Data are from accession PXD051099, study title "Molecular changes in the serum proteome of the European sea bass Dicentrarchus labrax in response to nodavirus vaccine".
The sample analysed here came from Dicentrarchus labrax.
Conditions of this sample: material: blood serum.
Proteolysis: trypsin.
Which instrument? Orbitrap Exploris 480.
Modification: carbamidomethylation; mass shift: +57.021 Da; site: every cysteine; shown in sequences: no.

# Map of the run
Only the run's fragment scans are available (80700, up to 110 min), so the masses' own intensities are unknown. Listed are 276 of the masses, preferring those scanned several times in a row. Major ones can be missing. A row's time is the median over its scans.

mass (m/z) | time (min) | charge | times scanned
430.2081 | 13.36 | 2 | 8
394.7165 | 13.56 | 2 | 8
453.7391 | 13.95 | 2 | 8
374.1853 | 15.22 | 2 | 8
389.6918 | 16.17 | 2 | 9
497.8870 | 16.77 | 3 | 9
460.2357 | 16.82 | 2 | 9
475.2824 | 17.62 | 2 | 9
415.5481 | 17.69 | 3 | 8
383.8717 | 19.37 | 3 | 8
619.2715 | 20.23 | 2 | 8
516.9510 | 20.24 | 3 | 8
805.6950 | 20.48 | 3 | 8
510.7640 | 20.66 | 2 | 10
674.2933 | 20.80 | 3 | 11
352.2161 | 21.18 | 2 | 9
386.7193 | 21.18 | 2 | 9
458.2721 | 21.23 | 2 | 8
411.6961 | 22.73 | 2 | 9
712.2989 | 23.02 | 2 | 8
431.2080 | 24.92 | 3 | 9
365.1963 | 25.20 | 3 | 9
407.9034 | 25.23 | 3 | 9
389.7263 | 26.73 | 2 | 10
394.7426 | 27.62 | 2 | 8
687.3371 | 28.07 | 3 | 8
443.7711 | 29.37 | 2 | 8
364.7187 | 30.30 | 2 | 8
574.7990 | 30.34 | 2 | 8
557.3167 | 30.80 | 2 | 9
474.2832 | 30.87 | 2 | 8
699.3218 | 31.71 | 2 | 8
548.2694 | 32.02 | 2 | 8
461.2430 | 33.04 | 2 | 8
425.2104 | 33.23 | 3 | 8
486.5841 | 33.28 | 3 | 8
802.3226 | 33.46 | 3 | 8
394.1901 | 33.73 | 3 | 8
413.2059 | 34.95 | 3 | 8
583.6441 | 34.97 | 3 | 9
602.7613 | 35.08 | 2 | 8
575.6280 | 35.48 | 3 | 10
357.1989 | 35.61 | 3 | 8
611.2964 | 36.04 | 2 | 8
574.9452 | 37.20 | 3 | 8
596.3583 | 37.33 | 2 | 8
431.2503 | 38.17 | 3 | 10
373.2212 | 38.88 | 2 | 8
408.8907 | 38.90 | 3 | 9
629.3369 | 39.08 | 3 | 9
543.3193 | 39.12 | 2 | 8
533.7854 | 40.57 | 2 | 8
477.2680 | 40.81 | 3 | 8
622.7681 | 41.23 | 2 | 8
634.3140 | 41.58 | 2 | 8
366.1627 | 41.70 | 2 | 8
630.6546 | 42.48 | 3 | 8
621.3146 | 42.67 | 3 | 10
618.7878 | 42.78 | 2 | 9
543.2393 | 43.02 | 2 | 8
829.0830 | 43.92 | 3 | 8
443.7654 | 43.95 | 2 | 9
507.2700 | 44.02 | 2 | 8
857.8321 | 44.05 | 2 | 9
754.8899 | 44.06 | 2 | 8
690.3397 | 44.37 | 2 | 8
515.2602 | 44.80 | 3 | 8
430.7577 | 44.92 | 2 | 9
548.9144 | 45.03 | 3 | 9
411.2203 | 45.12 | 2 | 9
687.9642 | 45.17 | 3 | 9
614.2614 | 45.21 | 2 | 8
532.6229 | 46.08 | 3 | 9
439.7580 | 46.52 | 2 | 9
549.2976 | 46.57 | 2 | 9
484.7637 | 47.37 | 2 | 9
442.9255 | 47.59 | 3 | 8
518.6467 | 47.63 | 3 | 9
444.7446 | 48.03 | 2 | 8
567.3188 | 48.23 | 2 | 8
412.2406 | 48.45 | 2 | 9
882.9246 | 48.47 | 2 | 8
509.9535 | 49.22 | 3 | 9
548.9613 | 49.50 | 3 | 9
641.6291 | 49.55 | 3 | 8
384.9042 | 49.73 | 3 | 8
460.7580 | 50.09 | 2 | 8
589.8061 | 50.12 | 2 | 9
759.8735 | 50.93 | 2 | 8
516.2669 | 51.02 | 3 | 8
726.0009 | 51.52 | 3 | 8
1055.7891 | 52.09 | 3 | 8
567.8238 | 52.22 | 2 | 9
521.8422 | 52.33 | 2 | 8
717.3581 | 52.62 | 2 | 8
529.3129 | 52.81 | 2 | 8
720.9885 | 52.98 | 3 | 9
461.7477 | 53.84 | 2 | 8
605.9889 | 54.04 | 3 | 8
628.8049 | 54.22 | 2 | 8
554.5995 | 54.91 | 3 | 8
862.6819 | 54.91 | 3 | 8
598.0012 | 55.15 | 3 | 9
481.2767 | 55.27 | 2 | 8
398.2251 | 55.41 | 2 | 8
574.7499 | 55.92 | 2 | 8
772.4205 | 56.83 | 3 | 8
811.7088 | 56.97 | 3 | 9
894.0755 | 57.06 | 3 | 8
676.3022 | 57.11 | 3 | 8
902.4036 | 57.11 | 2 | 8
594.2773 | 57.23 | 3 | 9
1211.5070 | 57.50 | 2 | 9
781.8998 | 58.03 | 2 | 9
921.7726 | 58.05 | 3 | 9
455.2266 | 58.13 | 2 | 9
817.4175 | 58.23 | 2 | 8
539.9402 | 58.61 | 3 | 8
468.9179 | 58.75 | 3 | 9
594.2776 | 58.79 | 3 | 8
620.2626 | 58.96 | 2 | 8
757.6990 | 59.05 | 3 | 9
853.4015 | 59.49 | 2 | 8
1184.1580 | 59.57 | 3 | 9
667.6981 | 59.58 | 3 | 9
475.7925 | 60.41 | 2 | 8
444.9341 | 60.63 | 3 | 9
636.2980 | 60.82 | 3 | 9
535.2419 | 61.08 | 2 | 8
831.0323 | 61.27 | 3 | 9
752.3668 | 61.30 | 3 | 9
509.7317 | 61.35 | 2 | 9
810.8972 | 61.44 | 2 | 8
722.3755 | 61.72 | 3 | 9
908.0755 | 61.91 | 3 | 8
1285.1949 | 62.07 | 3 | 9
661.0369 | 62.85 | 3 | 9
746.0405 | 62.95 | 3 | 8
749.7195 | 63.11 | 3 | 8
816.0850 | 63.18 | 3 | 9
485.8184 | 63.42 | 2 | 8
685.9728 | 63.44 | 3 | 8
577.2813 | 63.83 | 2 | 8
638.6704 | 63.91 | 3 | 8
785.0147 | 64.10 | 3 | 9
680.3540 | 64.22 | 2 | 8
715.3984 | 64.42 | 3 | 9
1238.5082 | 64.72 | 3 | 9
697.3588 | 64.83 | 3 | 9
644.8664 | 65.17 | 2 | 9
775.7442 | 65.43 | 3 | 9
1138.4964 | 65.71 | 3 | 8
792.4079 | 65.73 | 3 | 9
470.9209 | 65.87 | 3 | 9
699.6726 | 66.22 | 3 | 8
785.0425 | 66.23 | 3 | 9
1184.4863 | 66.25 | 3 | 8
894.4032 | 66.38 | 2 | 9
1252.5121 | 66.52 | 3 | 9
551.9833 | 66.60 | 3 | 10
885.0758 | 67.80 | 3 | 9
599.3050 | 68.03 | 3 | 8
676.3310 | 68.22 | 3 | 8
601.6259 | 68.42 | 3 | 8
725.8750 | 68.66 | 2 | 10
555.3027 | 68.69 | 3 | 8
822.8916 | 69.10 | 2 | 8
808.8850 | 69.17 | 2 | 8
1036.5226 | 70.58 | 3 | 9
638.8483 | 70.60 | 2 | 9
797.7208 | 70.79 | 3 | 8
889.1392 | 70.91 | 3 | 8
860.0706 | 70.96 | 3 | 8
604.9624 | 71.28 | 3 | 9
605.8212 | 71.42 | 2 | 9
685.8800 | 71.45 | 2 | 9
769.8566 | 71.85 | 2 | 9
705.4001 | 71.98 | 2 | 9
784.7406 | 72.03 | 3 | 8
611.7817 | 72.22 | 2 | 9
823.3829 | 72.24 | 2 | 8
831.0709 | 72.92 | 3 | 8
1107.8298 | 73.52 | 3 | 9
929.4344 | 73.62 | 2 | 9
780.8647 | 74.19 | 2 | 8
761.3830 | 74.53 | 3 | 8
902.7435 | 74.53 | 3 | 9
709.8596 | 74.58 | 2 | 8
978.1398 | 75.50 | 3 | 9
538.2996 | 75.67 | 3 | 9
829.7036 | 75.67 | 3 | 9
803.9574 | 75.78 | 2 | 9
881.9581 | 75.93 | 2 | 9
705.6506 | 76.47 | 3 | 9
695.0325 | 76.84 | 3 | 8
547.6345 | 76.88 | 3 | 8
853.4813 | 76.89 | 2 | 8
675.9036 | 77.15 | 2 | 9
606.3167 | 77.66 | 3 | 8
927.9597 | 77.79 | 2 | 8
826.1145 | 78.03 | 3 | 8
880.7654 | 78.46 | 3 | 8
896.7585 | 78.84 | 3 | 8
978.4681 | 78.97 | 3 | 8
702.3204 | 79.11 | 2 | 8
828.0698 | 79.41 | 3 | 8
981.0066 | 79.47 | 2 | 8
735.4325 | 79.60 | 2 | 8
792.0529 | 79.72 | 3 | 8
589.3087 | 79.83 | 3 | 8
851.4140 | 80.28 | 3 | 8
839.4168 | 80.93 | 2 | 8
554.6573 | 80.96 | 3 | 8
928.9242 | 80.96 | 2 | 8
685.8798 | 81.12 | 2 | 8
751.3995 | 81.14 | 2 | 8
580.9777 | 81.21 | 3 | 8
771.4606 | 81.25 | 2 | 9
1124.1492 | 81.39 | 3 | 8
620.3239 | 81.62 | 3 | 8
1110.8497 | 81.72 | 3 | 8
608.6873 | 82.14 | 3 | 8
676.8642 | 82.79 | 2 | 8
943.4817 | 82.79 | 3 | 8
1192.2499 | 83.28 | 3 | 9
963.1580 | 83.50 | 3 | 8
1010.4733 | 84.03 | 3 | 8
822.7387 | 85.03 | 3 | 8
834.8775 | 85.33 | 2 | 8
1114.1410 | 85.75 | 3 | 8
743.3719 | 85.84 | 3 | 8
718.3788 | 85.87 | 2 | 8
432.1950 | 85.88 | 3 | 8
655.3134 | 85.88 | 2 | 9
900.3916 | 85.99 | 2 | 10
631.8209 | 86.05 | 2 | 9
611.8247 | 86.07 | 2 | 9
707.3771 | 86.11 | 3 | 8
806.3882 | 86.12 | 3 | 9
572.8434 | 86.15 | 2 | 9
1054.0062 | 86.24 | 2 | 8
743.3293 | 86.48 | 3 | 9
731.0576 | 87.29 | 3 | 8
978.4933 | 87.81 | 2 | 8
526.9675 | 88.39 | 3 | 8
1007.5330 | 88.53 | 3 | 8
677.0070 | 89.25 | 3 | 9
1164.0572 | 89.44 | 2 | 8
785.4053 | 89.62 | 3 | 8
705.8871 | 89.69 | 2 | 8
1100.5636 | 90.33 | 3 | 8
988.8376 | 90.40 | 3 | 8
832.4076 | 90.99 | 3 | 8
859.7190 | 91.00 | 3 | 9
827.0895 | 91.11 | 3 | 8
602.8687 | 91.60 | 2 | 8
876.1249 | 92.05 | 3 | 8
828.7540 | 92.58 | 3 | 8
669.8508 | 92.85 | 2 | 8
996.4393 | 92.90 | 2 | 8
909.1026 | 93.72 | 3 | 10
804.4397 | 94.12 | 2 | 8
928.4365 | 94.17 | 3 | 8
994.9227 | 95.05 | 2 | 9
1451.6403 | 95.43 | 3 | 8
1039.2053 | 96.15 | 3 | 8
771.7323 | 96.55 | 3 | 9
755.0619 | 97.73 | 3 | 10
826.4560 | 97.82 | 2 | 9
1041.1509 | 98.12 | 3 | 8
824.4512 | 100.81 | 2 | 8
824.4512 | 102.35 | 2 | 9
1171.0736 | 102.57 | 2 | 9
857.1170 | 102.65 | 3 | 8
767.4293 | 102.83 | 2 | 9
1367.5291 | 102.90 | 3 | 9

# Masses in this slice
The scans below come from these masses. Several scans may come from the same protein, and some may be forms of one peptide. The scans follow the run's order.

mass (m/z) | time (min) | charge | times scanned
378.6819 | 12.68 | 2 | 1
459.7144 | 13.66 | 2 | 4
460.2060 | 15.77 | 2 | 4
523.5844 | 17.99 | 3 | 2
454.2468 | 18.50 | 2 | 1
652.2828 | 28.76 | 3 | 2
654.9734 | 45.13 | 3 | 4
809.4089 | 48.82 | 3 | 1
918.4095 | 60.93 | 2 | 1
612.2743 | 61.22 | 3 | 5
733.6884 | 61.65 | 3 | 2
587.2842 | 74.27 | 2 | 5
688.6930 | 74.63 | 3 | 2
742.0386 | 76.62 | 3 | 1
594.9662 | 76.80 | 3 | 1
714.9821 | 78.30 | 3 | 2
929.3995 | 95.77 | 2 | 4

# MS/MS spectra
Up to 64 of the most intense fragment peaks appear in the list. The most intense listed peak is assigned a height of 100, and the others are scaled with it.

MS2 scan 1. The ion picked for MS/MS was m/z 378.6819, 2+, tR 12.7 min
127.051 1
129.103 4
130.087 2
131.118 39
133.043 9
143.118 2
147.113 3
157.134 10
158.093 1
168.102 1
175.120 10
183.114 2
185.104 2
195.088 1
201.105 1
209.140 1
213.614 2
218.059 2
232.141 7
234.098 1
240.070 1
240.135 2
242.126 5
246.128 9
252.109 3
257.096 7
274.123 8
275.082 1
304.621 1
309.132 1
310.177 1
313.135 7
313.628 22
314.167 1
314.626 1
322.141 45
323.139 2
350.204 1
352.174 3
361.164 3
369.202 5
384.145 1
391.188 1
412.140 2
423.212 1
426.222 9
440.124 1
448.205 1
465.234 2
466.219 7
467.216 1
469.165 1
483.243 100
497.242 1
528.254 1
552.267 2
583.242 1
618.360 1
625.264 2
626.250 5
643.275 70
First choice: LCGGHGR, 0.50 or ICGGHGR, 0.50
From: Integrin beta (LOC127368572, A0A8P4G446)
What each peak is (best match): imm. C(cam) at 133.043; y1-NH3 at 158.093; y1 at 175.120; internal-GH at 195.088; y4++ at 213.614; internal-CG at 218.059; y2 at 232.141; y5++ at 242.126; a2 at 246.128; internal-GGH at 252.109; b2 at 274.123; internal-CGG at 275.082; internal-GGHG at 309.132; b3-H2O at 313.135; y6-NH3++ at 313.628; y6++ at 322.141; y3-NH3 at 352.174; y3 at 369.202; internal-CGGH at 412.140; y4 at 426.222; y5-NH3 at 466.219; y5 at 483.243; y6-NH3 at 626.250; y6 at 643.275

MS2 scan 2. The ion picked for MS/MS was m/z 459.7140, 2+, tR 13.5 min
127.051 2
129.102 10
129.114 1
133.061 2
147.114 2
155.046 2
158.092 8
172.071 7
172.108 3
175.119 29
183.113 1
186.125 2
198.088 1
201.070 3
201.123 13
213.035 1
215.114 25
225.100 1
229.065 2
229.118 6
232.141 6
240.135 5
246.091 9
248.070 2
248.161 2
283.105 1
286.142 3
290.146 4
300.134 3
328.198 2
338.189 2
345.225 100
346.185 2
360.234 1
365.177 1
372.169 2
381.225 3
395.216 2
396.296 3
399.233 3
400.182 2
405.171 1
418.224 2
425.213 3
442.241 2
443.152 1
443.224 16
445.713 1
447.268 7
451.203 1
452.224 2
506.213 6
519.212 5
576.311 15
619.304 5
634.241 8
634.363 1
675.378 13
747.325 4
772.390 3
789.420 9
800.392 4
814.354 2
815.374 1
First choice: NGQICNGR, 0.99
From: Integrin beta (LOC127368572, A0A8P4G446)
What each peak is: imm. R at 129.114; b2-NH3 at 155.046; y1-NH3 at 158.092; b2 at 172.071; y1 at 175.119; y2-NH3 at 215.114; y2 at 232.141; b3-NH3 at 283.105; b3 at 300.134; y3 at 346.185; p-NH3++ at 451.203; y4 at 506.213; y5 at 619.304
Probably mixed in: GNIDNDDR, 2+, precursor 459.70. Ions: y2 at 290.146; b4 at 400.182; y3 at 405.171; y5 at 634.241; y6 at 747.325

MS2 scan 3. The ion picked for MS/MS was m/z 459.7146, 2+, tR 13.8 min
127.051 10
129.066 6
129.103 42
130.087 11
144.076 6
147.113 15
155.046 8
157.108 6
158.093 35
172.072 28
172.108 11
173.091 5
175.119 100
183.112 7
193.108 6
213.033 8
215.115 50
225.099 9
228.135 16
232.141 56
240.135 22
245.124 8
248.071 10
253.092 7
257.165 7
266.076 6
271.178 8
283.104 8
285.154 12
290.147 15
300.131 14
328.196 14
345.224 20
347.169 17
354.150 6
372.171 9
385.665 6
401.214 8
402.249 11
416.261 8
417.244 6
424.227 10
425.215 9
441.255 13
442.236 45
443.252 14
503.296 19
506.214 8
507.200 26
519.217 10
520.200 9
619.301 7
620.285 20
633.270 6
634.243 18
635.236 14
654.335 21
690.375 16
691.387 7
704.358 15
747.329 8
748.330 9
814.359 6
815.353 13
Same precursor as scan 2 and at about the same time. The peaks in common include scan 2's b2, b3, y1, y2, y4 and y5.
First choice: NGQICNGR, 0.95
From: Integrin beta (LOC127368572, A0A8P4G446)
What each peak is: a2 at 144.076; b2-NH3 at 155.046; y1-H2O at 157.108; y1-NH3 at 158.093; b2 at 172.072; y1 at 175.119; y2-NH3 at 215.115; y2 at 232.141; b3-NH3 at 283.104; b3 at 300.131; y4 at 506.214; y5 at 619.301
Probably mixed in: GNIDNDDR, 2+, precursor 459.70. Ions: b3 at 285.154; y2 at 290.147; y4 at 519.217; y5 at 634.243; y6 at 747.329

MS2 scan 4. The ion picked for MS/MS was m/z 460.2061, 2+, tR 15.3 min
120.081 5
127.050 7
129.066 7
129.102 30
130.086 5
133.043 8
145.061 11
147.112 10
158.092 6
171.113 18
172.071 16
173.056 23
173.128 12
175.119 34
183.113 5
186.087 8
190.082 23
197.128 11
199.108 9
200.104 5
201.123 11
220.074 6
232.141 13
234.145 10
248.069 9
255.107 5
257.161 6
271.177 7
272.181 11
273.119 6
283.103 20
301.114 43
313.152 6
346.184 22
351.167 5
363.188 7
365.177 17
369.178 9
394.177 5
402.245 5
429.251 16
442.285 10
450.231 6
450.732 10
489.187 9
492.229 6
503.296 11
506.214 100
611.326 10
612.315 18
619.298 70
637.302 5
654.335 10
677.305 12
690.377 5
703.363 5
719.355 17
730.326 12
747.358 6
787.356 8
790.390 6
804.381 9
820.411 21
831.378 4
Compared with scan 3, this peptide measures about 0.98 Da heavier. The peaks in common include that scan's y1, y2, y4 and y5. Shifted by that mass: scan 3's b2 to 173.056, b3 to 301.114.
First choice: N(deam)GQICNGR, 0.99
From: Integrin beta (LOC127368572, A0A8P4G446)
What each peak is: imm. C(cam) at 133.043; a2 at 145.061; y1-NH3 at 158.092; internal-NG at 172.071; b2 at 173.056; y1 at 175.119; internal-GQ at 186.087; y2 at 232.141; a3 at 273.119; b3-H2O at 283.103; b3 at 301.114; y3 at 346.184; y7-NH3++ at 394.177; y4-NH3 at 489.187; y4 at 506.214; y5 at 619.298; y6-NH3 at 730.326; y6 at 747.358; y7-NH3 at 787.356; y7 at 804.381

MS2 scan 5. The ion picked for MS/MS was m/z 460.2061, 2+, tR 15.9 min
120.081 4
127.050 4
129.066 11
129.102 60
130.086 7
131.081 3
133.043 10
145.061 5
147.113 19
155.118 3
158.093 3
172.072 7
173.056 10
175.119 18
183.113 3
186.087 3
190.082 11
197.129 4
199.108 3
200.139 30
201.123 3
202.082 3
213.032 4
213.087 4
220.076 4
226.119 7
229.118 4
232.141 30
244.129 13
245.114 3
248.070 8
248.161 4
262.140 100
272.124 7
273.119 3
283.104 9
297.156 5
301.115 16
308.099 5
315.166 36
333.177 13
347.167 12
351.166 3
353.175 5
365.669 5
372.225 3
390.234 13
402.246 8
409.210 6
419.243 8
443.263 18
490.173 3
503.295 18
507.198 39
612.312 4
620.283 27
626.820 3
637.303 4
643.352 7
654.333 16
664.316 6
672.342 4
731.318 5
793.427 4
Compared with scan 3, the neutral mass is about 0.98 Da heavier. The peaks in common include scan 3's b2, y1 and y2. Shifted by that mass: that scan's y4 to 507.198, y5 to 620.283.
First choice: NGQICN(deam)GR, 0.99
From: Integrin beta (LOC127368572, A0A8P4G446)
What each peak is: imm. C(cam) at 133.043; y1-NH3 at 158.093; b2 at 172.072; y1 at 175.119; y2 at 232.141; b3-NH3 at 283.104; y3 at 347.167; y4-NH3 at 490.173; y4 at 507.198; y5 at 620.283; y6-NH3 at 731.318

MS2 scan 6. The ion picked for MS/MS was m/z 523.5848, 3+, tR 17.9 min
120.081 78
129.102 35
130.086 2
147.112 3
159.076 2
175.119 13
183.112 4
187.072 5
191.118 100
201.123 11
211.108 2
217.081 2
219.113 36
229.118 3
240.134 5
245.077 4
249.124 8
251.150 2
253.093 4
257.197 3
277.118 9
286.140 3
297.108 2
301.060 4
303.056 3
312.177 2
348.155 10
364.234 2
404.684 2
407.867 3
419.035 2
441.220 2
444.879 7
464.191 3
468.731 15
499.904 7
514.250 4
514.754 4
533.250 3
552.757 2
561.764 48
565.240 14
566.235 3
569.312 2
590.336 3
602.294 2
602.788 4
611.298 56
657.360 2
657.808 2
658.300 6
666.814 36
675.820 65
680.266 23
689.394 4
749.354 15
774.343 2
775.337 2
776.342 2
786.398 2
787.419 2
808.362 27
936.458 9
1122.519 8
First choice: AFEVGEKKDTCER, 0.99
From: Integrin beta (LOC127368572, A0A8P4G446)
What each peak is: imm. F at 120.081; internal-GE-CO at 159.076; y1 at 175.119; internal-GE at 187.072; a2 at 191.118; internal-EV-CO at 201.123; internal-EV-H2O at 211.108; internal-DT at 217.081; b2 at 219.113; internal-EV at 229.118; internal-FE-CO at 249.124; internal-KK at 257.197; internal-FE at 277.118; internal-EVG at 286.140; b3 at 348.155; y6++ at 404.684; y10+++ at 407.867; y3 at 464.191; y7++ at 468.731; y12+++ at 499.904; y8++ at 533.250; y9-H2O++ at 552.757; y9++ at 561.764; y4 at 565.240; y10-H2O++ at 602.294; y10-NH3++ at 602.788; y10++ at 611.298; y11-H2O++ at 666.814; y11++ at 675.820; y5 at 680.266; y12++ at 749.354; y6 at 808.362; y7 at 936.458; y9 at 1122.519

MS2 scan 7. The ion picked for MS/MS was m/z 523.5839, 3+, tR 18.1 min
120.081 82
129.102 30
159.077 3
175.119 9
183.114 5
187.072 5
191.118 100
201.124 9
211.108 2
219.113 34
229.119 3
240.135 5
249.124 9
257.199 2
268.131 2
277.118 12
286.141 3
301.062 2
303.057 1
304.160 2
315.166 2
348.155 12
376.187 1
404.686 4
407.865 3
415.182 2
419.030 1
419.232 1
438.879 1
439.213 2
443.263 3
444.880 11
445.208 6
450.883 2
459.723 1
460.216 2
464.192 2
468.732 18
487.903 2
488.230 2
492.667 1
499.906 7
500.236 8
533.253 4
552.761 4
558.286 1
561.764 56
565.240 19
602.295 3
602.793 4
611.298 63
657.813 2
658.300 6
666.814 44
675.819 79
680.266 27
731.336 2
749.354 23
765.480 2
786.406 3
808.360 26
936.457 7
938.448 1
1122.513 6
The same precursor as scan 6 and at about the same time. The peaks in common include scan 6's y8++, y9, y9++, y10++, y10+++, y11++, y12++ and y12+++.
First choice: AFEVGEKKDTCER, 0.99
From: Integrin beta (LOC127368572, A0A8P4G446)
What each peak is: imm. F at 120.081; internal-GE-CO at 159.077; y1 at 175.119; internal-GE at 187.072; a2 at 191.118; internal-EV-CO at 201.124; internal-EV-H2O at 211.108; b2 at 219.113; internal-EV at 229.119; internal-FE-CO at 249.124; internal-KK at 257.199; internal-EVG-H2O at 268.131; internal-FE at 277.118; internal-EVG at 286.141; y2 at 304.160; internal-GEK at 315.166; b3 at 348.155; internal-FEV at 376.187; y6++ at 404.686; y10+++ at 407.865; internal-EVGE at 415.182; internal-GEKK at 443.263; y11+++ at 450.883; y7-H2O++ at 459.723; y7-NH3++ at 460.216; y3 at 464.192; y7++ at 468.732; y12+++ at 499.906; y12+++ 13C at 500.236; y8++ at 533.253; y9-H2O++ at 552.761; y9++ at 561.764; y4 at 565.240; y10-H2O++ at 602.295; y10-H2O++ 13C at 602.793; y10++ at 611.298; y11-H2O++ at 666.814; y11++ at 675.819; y5 at 680.266; y12++ at 749.354; y6 at 808.360; y7 at 936.457; y9 at 1122.513

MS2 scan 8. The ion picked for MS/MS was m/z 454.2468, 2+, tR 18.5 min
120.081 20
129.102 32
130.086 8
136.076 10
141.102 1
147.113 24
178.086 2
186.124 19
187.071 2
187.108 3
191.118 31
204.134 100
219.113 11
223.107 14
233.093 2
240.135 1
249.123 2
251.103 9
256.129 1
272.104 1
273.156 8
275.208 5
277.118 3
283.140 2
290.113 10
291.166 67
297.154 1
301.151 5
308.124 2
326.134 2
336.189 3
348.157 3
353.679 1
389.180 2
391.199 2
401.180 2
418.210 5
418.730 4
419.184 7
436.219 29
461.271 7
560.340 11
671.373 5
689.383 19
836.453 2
Relative to scan 7, this peptide measures about 661.25 Da lighter. Shared peaks include that scan's b2 and b3. Shifted by that mass, divided by the ion's charge: scan 7's y6 to 147.113 (y1 here), y7 to 275.208 (y2 here), y9 to 461.271 (y4 here), y12++ to 418.730 (y7++ here).
First choice: AFEVGEKK, 0.99
From: Integrin beta (LOC127368572, A0A8P4G446)
What each peak is: imm. F at 120.081; y1-H2O at 129.102; y1-NH3 at 130.086; y1 at 147.113; a2 at 191.118; b2 at 219.113; y2 at 275.208; y6-H2O++ at 336.189; b3 at 348.157; y7++ at 418.730; y4 at 461.271; y5 at 560.340; y6-H2O at 671.373; y6 at 689.383; y7 at 836.453

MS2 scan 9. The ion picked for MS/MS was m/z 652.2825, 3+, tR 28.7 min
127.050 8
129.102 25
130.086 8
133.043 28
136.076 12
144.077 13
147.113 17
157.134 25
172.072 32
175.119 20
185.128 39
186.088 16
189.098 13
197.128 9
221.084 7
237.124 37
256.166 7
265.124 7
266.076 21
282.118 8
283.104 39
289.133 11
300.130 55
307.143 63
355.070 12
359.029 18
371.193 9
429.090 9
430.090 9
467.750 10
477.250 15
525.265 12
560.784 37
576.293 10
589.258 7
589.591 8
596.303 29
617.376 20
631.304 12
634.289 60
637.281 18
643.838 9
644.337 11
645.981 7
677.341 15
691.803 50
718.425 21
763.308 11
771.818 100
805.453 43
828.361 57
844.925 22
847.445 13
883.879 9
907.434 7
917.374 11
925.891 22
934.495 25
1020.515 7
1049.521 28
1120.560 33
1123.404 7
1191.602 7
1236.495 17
First choice: NGQICN(deam)GRGTCVCGICK, 0.98
From: Integrin beta (LOC127368572, A0A8P4G446)
What each peak is: y1-H2O at 129.102; y1-NH3 at 130.086; imm. C(cam) at 133.043; a2 at 144.077; y1 at 147.113; b2 at 172.072; internal-GQ at 186.088; b3-H2O at 282.118; b3-NH3 at 283.104; y2-H2O at 289.133; b3 at 300.130; y2 at 307.143; y4 at 477.250; y11++ at 634.289; y5 at 637.281; y12++ at 691.803; y13-NH3++ at 763.308; y13++ at 771.818; y14++ at 828.361; y15-NH3++ at 883.879

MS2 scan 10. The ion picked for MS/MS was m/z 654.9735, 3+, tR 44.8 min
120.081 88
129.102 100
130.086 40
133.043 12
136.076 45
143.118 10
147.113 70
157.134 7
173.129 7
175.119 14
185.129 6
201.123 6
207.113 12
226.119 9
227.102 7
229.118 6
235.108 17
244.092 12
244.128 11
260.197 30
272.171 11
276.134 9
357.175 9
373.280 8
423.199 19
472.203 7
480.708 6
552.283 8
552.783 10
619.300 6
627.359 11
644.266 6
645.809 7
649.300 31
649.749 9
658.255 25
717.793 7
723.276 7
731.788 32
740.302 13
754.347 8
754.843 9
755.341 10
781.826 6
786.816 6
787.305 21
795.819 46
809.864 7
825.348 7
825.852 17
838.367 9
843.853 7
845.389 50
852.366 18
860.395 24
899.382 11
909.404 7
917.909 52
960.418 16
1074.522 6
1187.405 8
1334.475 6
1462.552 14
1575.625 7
First choice: KDTCERDCSYFQLIK, 0.99
From: Integrin beta (LOC127368572, A0A8P4G446)
What each peak is: imm. F at 120.081; y1-H2O at 129.102; y1-NH3 at 130.086; imm. C(cam) at 133.043; imm. Y at 136.076; y1 at 147.113; b2-H2O at 226.119; b2-NH3 at 227.102; b2 at 244.128; y2 at 260.197; internal-FQ at 276.134; y3 at 373.280; internal-YFQL at 552.283; p-NH3+++ at 649.300; b10-NH3++ at 649.749; b10++ at 658.255; b11-NH3++ at 723.276; b11++ at 731.788; b12-H2O++ at 786.816; b12-NH3++ at 787.305; b12++ at 795.819; y12++ at 809.864; b13-NH3++ at 843.853; b13++ at 852.366; y13++ at 860.395; y14-NH3++ at 909.404; y14++ at 917.909

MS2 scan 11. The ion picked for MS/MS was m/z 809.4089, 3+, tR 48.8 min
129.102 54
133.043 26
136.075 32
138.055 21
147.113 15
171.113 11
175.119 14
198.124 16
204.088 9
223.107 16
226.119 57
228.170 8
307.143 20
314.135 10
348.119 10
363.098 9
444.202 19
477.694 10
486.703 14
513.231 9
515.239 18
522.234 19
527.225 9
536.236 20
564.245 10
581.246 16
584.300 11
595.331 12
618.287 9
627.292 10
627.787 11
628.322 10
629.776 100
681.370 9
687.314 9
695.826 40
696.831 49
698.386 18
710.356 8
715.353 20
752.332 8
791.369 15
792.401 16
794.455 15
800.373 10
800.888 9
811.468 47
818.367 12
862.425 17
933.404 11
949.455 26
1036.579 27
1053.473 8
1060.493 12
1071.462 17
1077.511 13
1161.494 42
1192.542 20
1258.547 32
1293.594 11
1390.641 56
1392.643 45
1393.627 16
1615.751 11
First choice: VKDLNQLPQPTDQSFSLAHCK, 0.99
From: Integrin beta (LOC127368572, A0A8P4G446)
What each peak is: y1-H2O at 129.102; imm. C(cam) at 133.043; y1 at 147.113; b2 at 228.170; y2 at 307.143; internal-PTD at 314.135; y3 at 444.202; y4 at 515.239; y5 at 628.322; y12-NH3++ at 687.314; y12++ at 695.826; b6 at 698.386; y6 at 715.353; b7 at 811.468; y7 at 862.425; y8 at 949.455; b9 at 1036.579; y9-NH3 at 1060.493; y9 at 1077.511; y10 at 1192.542; y11 at 1293.594; y12 at 1390.641; y14 at 1615.751

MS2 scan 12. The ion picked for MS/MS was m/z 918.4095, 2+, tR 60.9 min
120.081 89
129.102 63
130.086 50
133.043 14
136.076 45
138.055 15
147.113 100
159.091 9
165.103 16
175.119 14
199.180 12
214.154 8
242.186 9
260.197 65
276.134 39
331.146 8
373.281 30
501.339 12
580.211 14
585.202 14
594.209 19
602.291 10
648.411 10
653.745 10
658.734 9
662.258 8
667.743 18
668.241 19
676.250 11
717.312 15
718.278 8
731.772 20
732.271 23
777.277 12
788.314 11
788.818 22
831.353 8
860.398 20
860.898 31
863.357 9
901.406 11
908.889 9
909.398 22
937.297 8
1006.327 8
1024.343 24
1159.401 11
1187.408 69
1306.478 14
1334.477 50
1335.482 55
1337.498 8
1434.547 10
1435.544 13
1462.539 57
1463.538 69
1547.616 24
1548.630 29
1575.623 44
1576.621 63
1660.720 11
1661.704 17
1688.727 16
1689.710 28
First choice: DTCERDCSYFQLIK at M+1, 0.99
From: Integrin beta (LOC127368572, A0A8P4G446)
What each peak is: imm. F at 120.081; y1-H2O at 129.102; y1-NH3 at 130.086; imm. C(cam) at 133.043; imm. Y at 136.076; y1 at 147.113; y2-H2O at 242.186; y2 at 260.197; internal-FQ at 276.134; y3 at 373.281; y4 at 501.339; b9-H2O++ at 585.202; b9++ at 594.209; y5 at 648.411; b10-H2O++ at 658.734; b5 at 662.258; b10++ at 667.743; b10++ 13C at 668.241; b11++ at 731.772; b11++ 13C at 732.271; b6 at 777.277; b12++ at 788.314; b12++ 13C at 788.818; y13++ at 860.398; y13++ 13C at 860.898; p-NH3++ at 909.398; b8-H2O at 1006.327; b8 at 1024.343; b9 at 1187.408; a10 at 1306.478; b10 at 1334.477; b10 13C at 1335.482; a11 at 1434.547; a11 13C at 1435.544; b11 at 1462.539; b11 13C at 1463.538; a12 at 1547.616; a12 13C at 1548.630; b12 at 1575.623; b12 13C at 1576.621

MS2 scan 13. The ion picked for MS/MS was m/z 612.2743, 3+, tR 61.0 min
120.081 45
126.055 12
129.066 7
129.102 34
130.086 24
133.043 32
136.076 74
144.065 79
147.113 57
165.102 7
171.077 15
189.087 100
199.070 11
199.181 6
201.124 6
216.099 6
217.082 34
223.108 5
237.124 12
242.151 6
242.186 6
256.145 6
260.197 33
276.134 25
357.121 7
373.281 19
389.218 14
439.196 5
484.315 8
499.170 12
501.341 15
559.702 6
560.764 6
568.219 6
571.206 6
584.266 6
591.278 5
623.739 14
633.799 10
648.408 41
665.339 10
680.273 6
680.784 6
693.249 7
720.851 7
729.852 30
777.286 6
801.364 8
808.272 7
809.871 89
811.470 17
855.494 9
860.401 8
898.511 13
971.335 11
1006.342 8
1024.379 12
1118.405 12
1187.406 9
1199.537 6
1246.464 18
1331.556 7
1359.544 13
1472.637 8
Against scan 10, this peptide measures about 128.10 Da lighter. Shared peaks include scan 10's y1, y2, y3, y12++ and y13++.
First choice: DTCERDCSYFQLIK, 0.99
From: Integrin beta (LOC127368572, A0A8P4G446)
What each peak is: imm. F at 120.081; y1-H2O at 129.102; y1-NH3 at 130.086; imm. C(cam) at 133.043; imm. Y at 136.076; y1 at 147.113; a2 at 189.087; b2-H2O at 199.070; b2 at 217.082; internal-QL at 242.151; y2-H2O at 242.186; y2 at 260.197; internal-FQ at 276.134; y3 at 373.281; internal-FQL at 389.218; internal-YFQ at 439.196; y4-NH3 at 484.315; y4 at 501.341; y5 at 648.408; y10++ at 665.339; y11-H2O++ at 720.851; y11++ at 729.852; b6 at 777.286; y12-NH3++ at 801.364; y12++ at 809.871; y6 at 811.470; y13++ at 860.401; y7 at 898.511; b8-H2O at 1006.342; b9 at 1187.406

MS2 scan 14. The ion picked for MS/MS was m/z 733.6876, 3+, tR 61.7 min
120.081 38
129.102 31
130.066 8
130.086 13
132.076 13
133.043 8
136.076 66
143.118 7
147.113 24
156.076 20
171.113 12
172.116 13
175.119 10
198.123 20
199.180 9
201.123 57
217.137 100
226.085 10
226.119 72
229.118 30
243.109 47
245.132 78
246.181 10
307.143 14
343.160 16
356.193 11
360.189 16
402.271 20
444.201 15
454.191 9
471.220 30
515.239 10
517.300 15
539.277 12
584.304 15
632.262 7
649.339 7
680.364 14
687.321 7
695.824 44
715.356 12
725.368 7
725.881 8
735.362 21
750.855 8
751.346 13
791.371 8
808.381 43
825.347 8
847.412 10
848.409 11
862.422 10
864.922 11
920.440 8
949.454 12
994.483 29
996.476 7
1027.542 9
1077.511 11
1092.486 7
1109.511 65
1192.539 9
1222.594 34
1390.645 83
Against scan 11, the neutral mass is about 227.16 Da lighter. Recurring here: that scan's y4, y6, y7, y8, y9, y10, y12 and y12++. Shifted by that mass: scan 11's b6 to 471.220 (b4 here), b7 to 584.304 (b5 here).
First choice: DLNQLPQPTDQSFSLAHCK, 0.99
From: Integrin beta (LOC127368572, A0A8P4G446)
What each peak is: imm. F at 120.081; y1-H2O at 129.102; y1-NH3 at 130.086; imm. C(cam) at 133.043; y1 at 147.113; a2 at 201.123; b2 at 229.118; y2 at 307.143; b3 at 343.160; internal-LNQ at 356.193; y3 at 444.201; b4-NH3 at 454.191; b4 at 471.220; y4 at 515.239; b5 at 584.304; y12++ at 695.824; y6 at 715.356; y13-H2O++ at 750.855; y13-NH3++ at 751.346; y14++ at 808.381; y7 at 862.422; y15++ at 864.922; y16-NH3++ at 920.440; y8 at 949.454; y9 at 1077.511; y10 at 1192.539; y12 at 1390.645
Probably mixed in: MLIDGQEYDGVVK, 2+, precursor 733.86. Ions: b2 at 245.132; y2 at 246.181; y4 at 402.271; y5 at 517.300; y6 at 680.364; y9 at 994.483; y10 at 1109.511; y11 at 1222.594

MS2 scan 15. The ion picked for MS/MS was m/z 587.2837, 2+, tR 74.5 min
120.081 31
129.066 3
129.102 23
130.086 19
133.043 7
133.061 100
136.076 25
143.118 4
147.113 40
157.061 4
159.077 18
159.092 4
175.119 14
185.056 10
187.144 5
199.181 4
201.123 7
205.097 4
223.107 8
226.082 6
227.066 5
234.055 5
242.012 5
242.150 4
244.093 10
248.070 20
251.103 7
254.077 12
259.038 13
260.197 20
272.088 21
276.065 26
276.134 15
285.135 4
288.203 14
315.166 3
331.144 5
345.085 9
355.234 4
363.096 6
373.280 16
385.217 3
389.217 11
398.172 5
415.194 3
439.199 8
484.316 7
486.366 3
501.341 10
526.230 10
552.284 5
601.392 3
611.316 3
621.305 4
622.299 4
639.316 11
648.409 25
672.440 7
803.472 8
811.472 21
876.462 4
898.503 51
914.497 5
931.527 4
Against scan 13, this peptide measures about 661.25 Da lighter. Shared peaks include scan 13's y1, y2, y3, y4, y5, y6 and y7.
First choice: DCSYFQLIK, 0.99
From: Integrin beta (LOC127368572, A0A8P4G446)
What each peak is: imm. F at 120.081; y1-H2O at 129.102; y1-NH3 at 130.086; imm. C(cam) at 133.043; imm. Y at 136.076; y1 at 147.113; internal-SY-CO at 223.107; internal-QL at 242.150; a2 at 248.070; internal-SY at 251.103; y2 at 260.197; b2 at 276.065; internal-FQ at 276.134; b3-H2O at 345.085; internal-QLI at 355.234; b3 at 363.096; y3 at 373.280; internal-FQL at 389.217; internal-SYF at 398.172; internal-YFQ at 439.199; y4-NH3 at 484.316; y4 at 501.341; internal-SYFQ at 526.230; internal-YFQL at 552.284; y5 at 648.409; y6 at 811.472; y7 at 898.503
Probably mixed in: DQQMADLILK, 2+, precursor 587.81. Ions: b2 at 244.093; y4 at 486.366; y5 at 601.392; y7 at 803.472; y8 at 931.527

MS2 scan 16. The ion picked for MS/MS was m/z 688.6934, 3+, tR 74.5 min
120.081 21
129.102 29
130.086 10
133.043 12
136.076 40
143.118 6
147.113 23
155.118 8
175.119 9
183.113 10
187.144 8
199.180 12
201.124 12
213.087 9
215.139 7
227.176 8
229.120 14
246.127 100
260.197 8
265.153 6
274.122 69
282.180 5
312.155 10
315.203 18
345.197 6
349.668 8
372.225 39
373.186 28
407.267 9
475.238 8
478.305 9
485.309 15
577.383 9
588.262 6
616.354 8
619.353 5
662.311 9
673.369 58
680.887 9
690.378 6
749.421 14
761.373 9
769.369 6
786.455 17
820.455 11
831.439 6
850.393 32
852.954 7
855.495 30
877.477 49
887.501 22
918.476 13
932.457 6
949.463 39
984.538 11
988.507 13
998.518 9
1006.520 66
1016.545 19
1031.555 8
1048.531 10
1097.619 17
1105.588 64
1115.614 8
First choice: NDTKEVYVVETLGMIGPAK, 0.99
From: Integrin beta (LOC127368572, A0A8P4G446)
What each peak is: y1-H2O at 129.102; y1-NH3 at 130.086; imm. Y at 136.076; y1 at 147.113; y2-NH3 at 201.124; y3 at 315.203; y4 at 372.225; b8++ at 475.238; y5 at 485.309; b5 at 588.262; y6 at 616.354; y7 at 673.369; y8 at 786.455; b7 at 850.393; y9 at 887.501; b8 at 949.463; y10 at 1016.545; b9 at 1048.531; y11 at 1115.614

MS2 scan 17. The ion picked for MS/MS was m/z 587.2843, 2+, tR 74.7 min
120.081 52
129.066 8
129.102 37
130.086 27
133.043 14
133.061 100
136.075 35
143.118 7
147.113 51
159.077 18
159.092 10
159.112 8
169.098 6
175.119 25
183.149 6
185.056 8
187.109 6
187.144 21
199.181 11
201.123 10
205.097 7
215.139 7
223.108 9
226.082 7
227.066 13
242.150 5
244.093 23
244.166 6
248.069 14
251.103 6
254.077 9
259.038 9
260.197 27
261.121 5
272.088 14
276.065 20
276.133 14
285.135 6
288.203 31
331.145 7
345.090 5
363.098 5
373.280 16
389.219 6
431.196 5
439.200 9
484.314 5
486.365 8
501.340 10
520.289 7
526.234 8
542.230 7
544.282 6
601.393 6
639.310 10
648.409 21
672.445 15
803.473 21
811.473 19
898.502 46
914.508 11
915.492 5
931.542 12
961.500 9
Same precursor as scan 15 and at about the same time. Shared peaks include that scan's b3, y1, y2, y3, y4, y5, y6 and y7.
First choice: DCSYFQLIK, 0.99
From: Integrin beta (LOC127368572, A0A8P4G446)
What each peak is: imm. F at 120.081; y1-H2O at 129.102; y1-NH3 at 130.086; imm. C(cam) at 133.043; imm. Y at 136.075; y1 at 147.113; a2 at 248.069; y2 at 260.197; b2 at 276.065; b3-H2O at 345.090; b3 at 363.098; y3 at 373.280; internal-FQL at 389.219; internal-YFQ at 439.200; y4-NH3 at 484.314; y4 at 501.340; internal-SYFQ at 526.234; y5 at 648.409; y6 at 811.473; y7 at 898.502

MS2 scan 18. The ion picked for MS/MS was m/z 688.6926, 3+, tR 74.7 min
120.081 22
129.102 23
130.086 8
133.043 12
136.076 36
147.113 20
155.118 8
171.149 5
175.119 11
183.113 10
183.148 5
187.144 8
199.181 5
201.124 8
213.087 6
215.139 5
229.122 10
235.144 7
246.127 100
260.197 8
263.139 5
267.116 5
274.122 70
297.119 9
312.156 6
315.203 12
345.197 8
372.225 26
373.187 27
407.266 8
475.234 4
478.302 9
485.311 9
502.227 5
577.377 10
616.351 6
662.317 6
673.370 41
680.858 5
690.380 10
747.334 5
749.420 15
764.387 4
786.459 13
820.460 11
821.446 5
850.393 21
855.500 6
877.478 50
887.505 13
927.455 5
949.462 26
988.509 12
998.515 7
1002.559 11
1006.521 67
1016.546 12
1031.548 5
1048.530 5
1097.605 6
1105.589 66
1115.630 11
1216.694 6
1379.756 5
The same precursor as scan 16 and at about the same time. Recurring here: that scan's y4, y5, y6, y7, y8, y9, y10 and y11.
First choice: NDTKEVYVVETLGMIGPAK, 0.99
From: Integrin beta (LOC127368572, A0A8P4G446)
What each peak is: y1-H2O at 129.102; y1-NH3 at 130.086; imm. Y at 136.076; y1 at 147.113; y2-NH3 at 201.124; y3 at 315.203; y4 at 372.225; b8++ at 475.234; y5 at 485.311; y6 at 616.351; y7 at 673.370; y13-NH3++ at 680.858; y8 at 786.459; b7 at 850.393; y9 at 887.505; b8 at 949.462; y10 at 1016.546; b9 at 1048.530; y11-H2O at 1097.605; y11 at 1115.630

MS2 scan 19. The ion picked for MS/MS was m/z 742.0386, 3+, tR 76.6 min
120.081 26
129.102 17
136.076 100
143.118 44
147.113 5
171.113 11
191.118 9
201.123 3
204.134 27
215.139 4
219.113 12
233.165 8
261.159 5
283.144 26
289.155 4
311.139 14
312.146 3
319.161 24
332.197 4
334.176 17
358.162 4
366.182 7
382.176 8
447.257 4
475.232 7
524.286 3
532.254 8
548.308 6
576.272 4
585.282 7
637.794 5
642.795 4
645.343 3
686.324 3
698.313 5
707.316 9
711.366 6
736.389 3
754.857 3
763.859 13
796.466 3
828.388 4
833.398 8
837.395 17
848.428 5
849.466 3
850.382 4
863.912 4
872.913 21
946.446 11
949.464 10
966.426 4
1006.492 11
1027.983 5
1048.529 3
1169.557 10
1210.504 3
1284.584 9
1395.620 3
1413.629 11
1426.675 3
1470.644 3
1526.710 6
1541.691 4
Against scan 16, the neutral mass is about 160.04 Da heavier. Recurring here: scan 16's b7, b8 and b9. Shifted by that mass: that scan's y3 to 475.232 (y4 here), y4 to 532.254 (y5 here), y5 to 645.343 (y6 here), y7 to 833.398 (y8 here).
First choice: NDTKEVYVVETLGMIGPAKC, 0.90
From: Integrin beta (LOC127368572, A0A8P4G446)
What each peak is: imm. Y at 136.076; y4 at 475.232; y5 at 532.254; y6 at 645.343; y8 at 833.398; b7 at 850.382; b8 at 949.464; b9 at 1048.529

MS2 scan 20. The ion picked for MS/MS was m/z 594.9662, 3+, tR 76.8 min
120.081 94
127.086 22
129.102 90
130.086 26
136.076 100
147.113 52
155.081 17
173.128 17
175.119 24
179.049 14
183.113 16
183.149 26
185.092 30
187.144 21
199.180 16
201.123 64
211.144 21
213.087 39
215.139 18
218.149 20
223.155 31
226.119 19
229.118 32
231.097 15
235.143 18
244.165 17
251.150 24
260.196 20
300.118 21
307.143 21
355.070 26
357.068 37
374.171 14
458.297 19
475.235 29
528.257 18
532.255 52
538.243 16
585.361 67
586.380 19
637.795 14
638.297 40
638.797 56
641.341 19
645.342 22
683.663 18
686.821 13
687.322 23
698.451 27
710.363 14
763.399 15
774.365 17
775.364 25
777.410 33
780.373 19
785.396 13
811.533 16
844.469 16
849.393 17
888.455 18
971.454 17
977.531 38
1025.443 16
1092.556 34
First choice: EVYVVETLGM(ox)IGPAKC at M+1, 0.90
From: Integrin beta (LOC127368572, A0A8P4G446)
What each peak is: imm. Y at 136.076; y1 at 179.049; a2 at 201.123; internal-GPA at 226.119; b2 at 229.118; y2 at 307.143; b3-H2O at 374.171; y4 at 475.235; y5 at 532.255; y6 at 645.342; y8-CH4SO at 785.396; y8 at 849.393

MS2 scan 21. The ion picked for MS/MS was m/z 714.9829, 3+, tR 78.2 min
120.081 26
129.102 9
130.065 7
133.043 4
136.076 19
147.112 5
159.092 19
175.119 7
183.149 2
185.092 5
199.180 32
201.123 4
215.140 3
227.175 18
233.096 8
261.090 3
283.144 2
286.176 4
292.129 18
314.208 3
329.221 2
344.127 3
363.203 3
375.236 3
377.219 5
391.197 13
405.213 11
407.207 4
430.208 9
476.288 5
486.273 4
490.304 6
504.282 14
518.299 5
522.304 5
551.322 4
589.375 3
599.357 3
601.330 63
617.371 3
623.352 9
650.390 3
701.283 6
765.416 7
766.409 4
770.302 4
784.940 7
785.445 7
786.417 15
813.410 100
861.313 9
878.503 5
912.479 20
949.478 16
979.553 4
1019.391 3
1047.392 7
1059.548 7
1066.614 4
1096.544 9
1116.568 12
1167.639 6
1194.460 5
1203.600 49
First choice: ERDANDCWFYYTYAIR, 0.99
From: Integrin beta (LOC127368572, A0A8P4G446)
What each peak is: imm. F at 120.081; imm. C(cam) at 133.043; imm. Y at 136.076; imm. W at 159.092; y1 at 175.119; y4 at 522.304; y5 at 623.352; b6 at 701.283; y6 at 786.417; b7 at 861.313; y7 at 949.478; b8 at 1047.392; y8 at 1096.544; b9 at 1194.460
Probably mixed in: ILSGFVPDPESLR, 2+, precursor 715.39. Ions: b2 at 227.175; b3 at 314.208; y3 at 375.236; b5 at 518.299; y5 at 601.330; y7 at 813.410; y8 at 912.479; y9 at 1059.548; y10 at 1116.568; y11 at 1203.600

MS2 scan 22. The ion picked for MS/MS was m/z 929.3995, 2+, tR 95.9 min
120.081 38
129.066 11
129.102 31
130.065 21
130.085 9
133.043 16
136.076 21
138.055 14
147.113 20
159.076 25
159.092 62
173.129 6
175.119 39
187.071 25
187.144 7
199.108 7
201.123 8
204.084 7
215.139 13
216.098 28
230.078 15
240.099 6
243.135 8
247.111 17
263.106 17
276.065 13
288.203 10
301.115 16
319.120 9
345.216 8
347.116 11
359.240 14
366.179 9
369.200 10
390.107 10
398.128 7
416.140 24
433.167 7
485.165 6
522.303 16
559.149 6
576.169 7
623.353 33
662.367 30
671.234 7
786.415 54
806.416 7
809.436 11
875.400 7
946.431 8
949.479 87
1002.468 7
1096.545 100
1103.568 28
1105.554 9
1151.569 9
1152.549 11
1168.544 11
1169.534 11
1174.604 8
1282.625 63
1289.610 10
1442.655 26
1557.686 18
Compared with scan 21, this peptide measures about 285.14 Da lighter. The peaks in common include scan 21's y1, y4, y5, y6, y7 and y8. Shifted by that mass: scan 21's b6 to 416.140 (b4 here), b7 to 576.169 (b5 here).
First choice: DANDCWFYYTYAIR, 0.99
From: Integrin beta (LOC127368572, A0A8P4G446)
What each peak is: imm. F at 120.081; imm. C(cam) at 133.043; imm. Y at 136.076; a2 at 159.076; imm. W at 159.092; y1 at 175.119; b2 at 187.071; internal-ND at 230.078; internal-DC at 276.065; y2 at 288.203; b3 at 301.115; internal-CW-CO at 319.120; internal-CW at 347.116; y3 at 359.240; internal-NDC at 390.107; b4-H2O at 398.128; b4 at 416.140; y4 at 522.303; b5-NH3 at 559.149; b5 at 576.169; y5 at 623.353; y6 at 786.415; y7 at 949.479; y8 at 1096.545; y9 at 1282.625; y10 at 1442.655; y11 at 1557.686

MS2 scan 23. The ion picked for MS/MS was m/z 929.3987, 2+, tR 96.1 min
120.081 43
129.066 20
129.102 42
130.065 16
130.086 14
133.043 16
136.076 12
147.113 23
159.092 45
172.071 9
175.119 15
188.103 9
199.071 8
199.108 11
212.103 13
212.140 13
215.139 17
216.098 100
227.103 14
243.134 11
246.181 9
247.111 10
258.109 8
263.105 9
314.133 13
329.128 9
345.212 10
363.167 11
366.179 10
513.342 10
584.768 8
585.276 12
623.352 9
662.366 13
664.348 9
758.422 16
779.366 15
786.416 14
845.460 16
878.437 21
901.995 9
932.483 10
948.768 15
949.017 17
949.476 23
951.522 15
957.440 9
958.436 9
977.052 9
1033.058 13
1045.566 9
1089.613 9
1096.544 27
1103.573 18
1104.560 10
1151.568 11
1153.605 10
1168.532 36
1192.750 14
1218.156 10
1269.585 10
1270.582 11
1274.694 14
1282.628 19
Same precursor as scan 22 and at about the same time. Shared peaks include that scan's y1, y5, y6, y7, y8 and y9.
First choice: DANDCWFYYTYAIR, 0.90
From: Integrin beta (LOC127368572, A0A8P4G446)
What each peak is: imm. F at 120.081; imm. C(cam) at 133.043; imm. Y at 136.076; imm. W at 159.092; y1 at 175.119; y5 at 623.352; y6 at 786.416; y7 at 949.476; y8 at 1096.544; y9 at 1282.628

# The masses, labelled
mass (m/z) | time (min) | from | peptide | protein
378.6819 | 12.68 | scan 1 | LCGGHGR (I or L uncertain) | Integrin beta (A0A8P4G446)
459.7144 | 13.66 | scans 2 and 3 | NGQICNGR | Integrin beta (A0A8P4G446)
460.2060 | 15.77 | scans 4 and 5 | NGQICN(deam)GR | Integrin beta (A0A8P4G446)
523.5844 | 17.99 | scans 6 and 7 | AFEVGEKKDTCER | Integrin beta (A0A8P4G446)
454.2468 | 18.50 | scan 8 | AFEVGEKK | Integrin beta (A0A8P4G446)
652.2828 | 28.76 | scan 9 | NGQICN(deam)GRGTCVCGICK | Integrin beta (A0A8P4G446)
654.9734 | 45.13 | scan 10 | KDTCERDCSYFQLIK | Integrin beta (A0A8P4G446)
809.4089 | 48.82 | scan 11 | VKDLNQLPQPTDQSFSLAHCK | Integrin beta (A0A8P4G446)
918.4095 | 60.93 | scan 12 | DTCERDCSYFQLIK at M+1 | Integrin beta (A0A8P4G446)
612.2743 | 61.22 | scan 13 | DTCERDCSYFQLIK | Integrin beta (A0A8P4G446)
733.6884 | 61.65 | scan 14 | DLNQLPQPTDQSFSLAHCK | Integrin beta (A0A8P4G446)
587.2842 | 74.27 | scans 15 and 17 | DCSYFQLIK | Integrin beta (A0A8P4G446)
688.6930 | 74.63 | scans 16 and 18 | NDTKEVYVVETLGMIGPAK | Integrin beta (A0A8P4G446)
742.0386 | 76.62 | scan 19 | NDTKEVYVVETLGMIGPAKC | Integrin beta (A0A8P4G446)
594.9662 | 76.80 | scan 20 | EVYVVETLGM(ox)IGPAKC at M+1 | Integrin beta (A0A8P4G446)
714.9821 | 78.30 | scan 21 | ERDANDCWFYYTYAIR | Integrin beta (A0A8P4G446)
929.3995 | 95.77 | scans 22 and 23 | DANDCWFYYTYAIR | Integrin beta (A0A8P4G446)

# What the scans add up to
- Scans 1, 2, 3, 4, 5, 6, 7, 8, 9, 10, 11, 12, 13, 14, 15, 16, 17, 18, 19, 20, 21, 22 and 23: 15 peptides of Integrin beta (LOC127368572, A0A8P4G446). These scans cover residues 593-599, 629-645 and 677-755 of its 755 residues.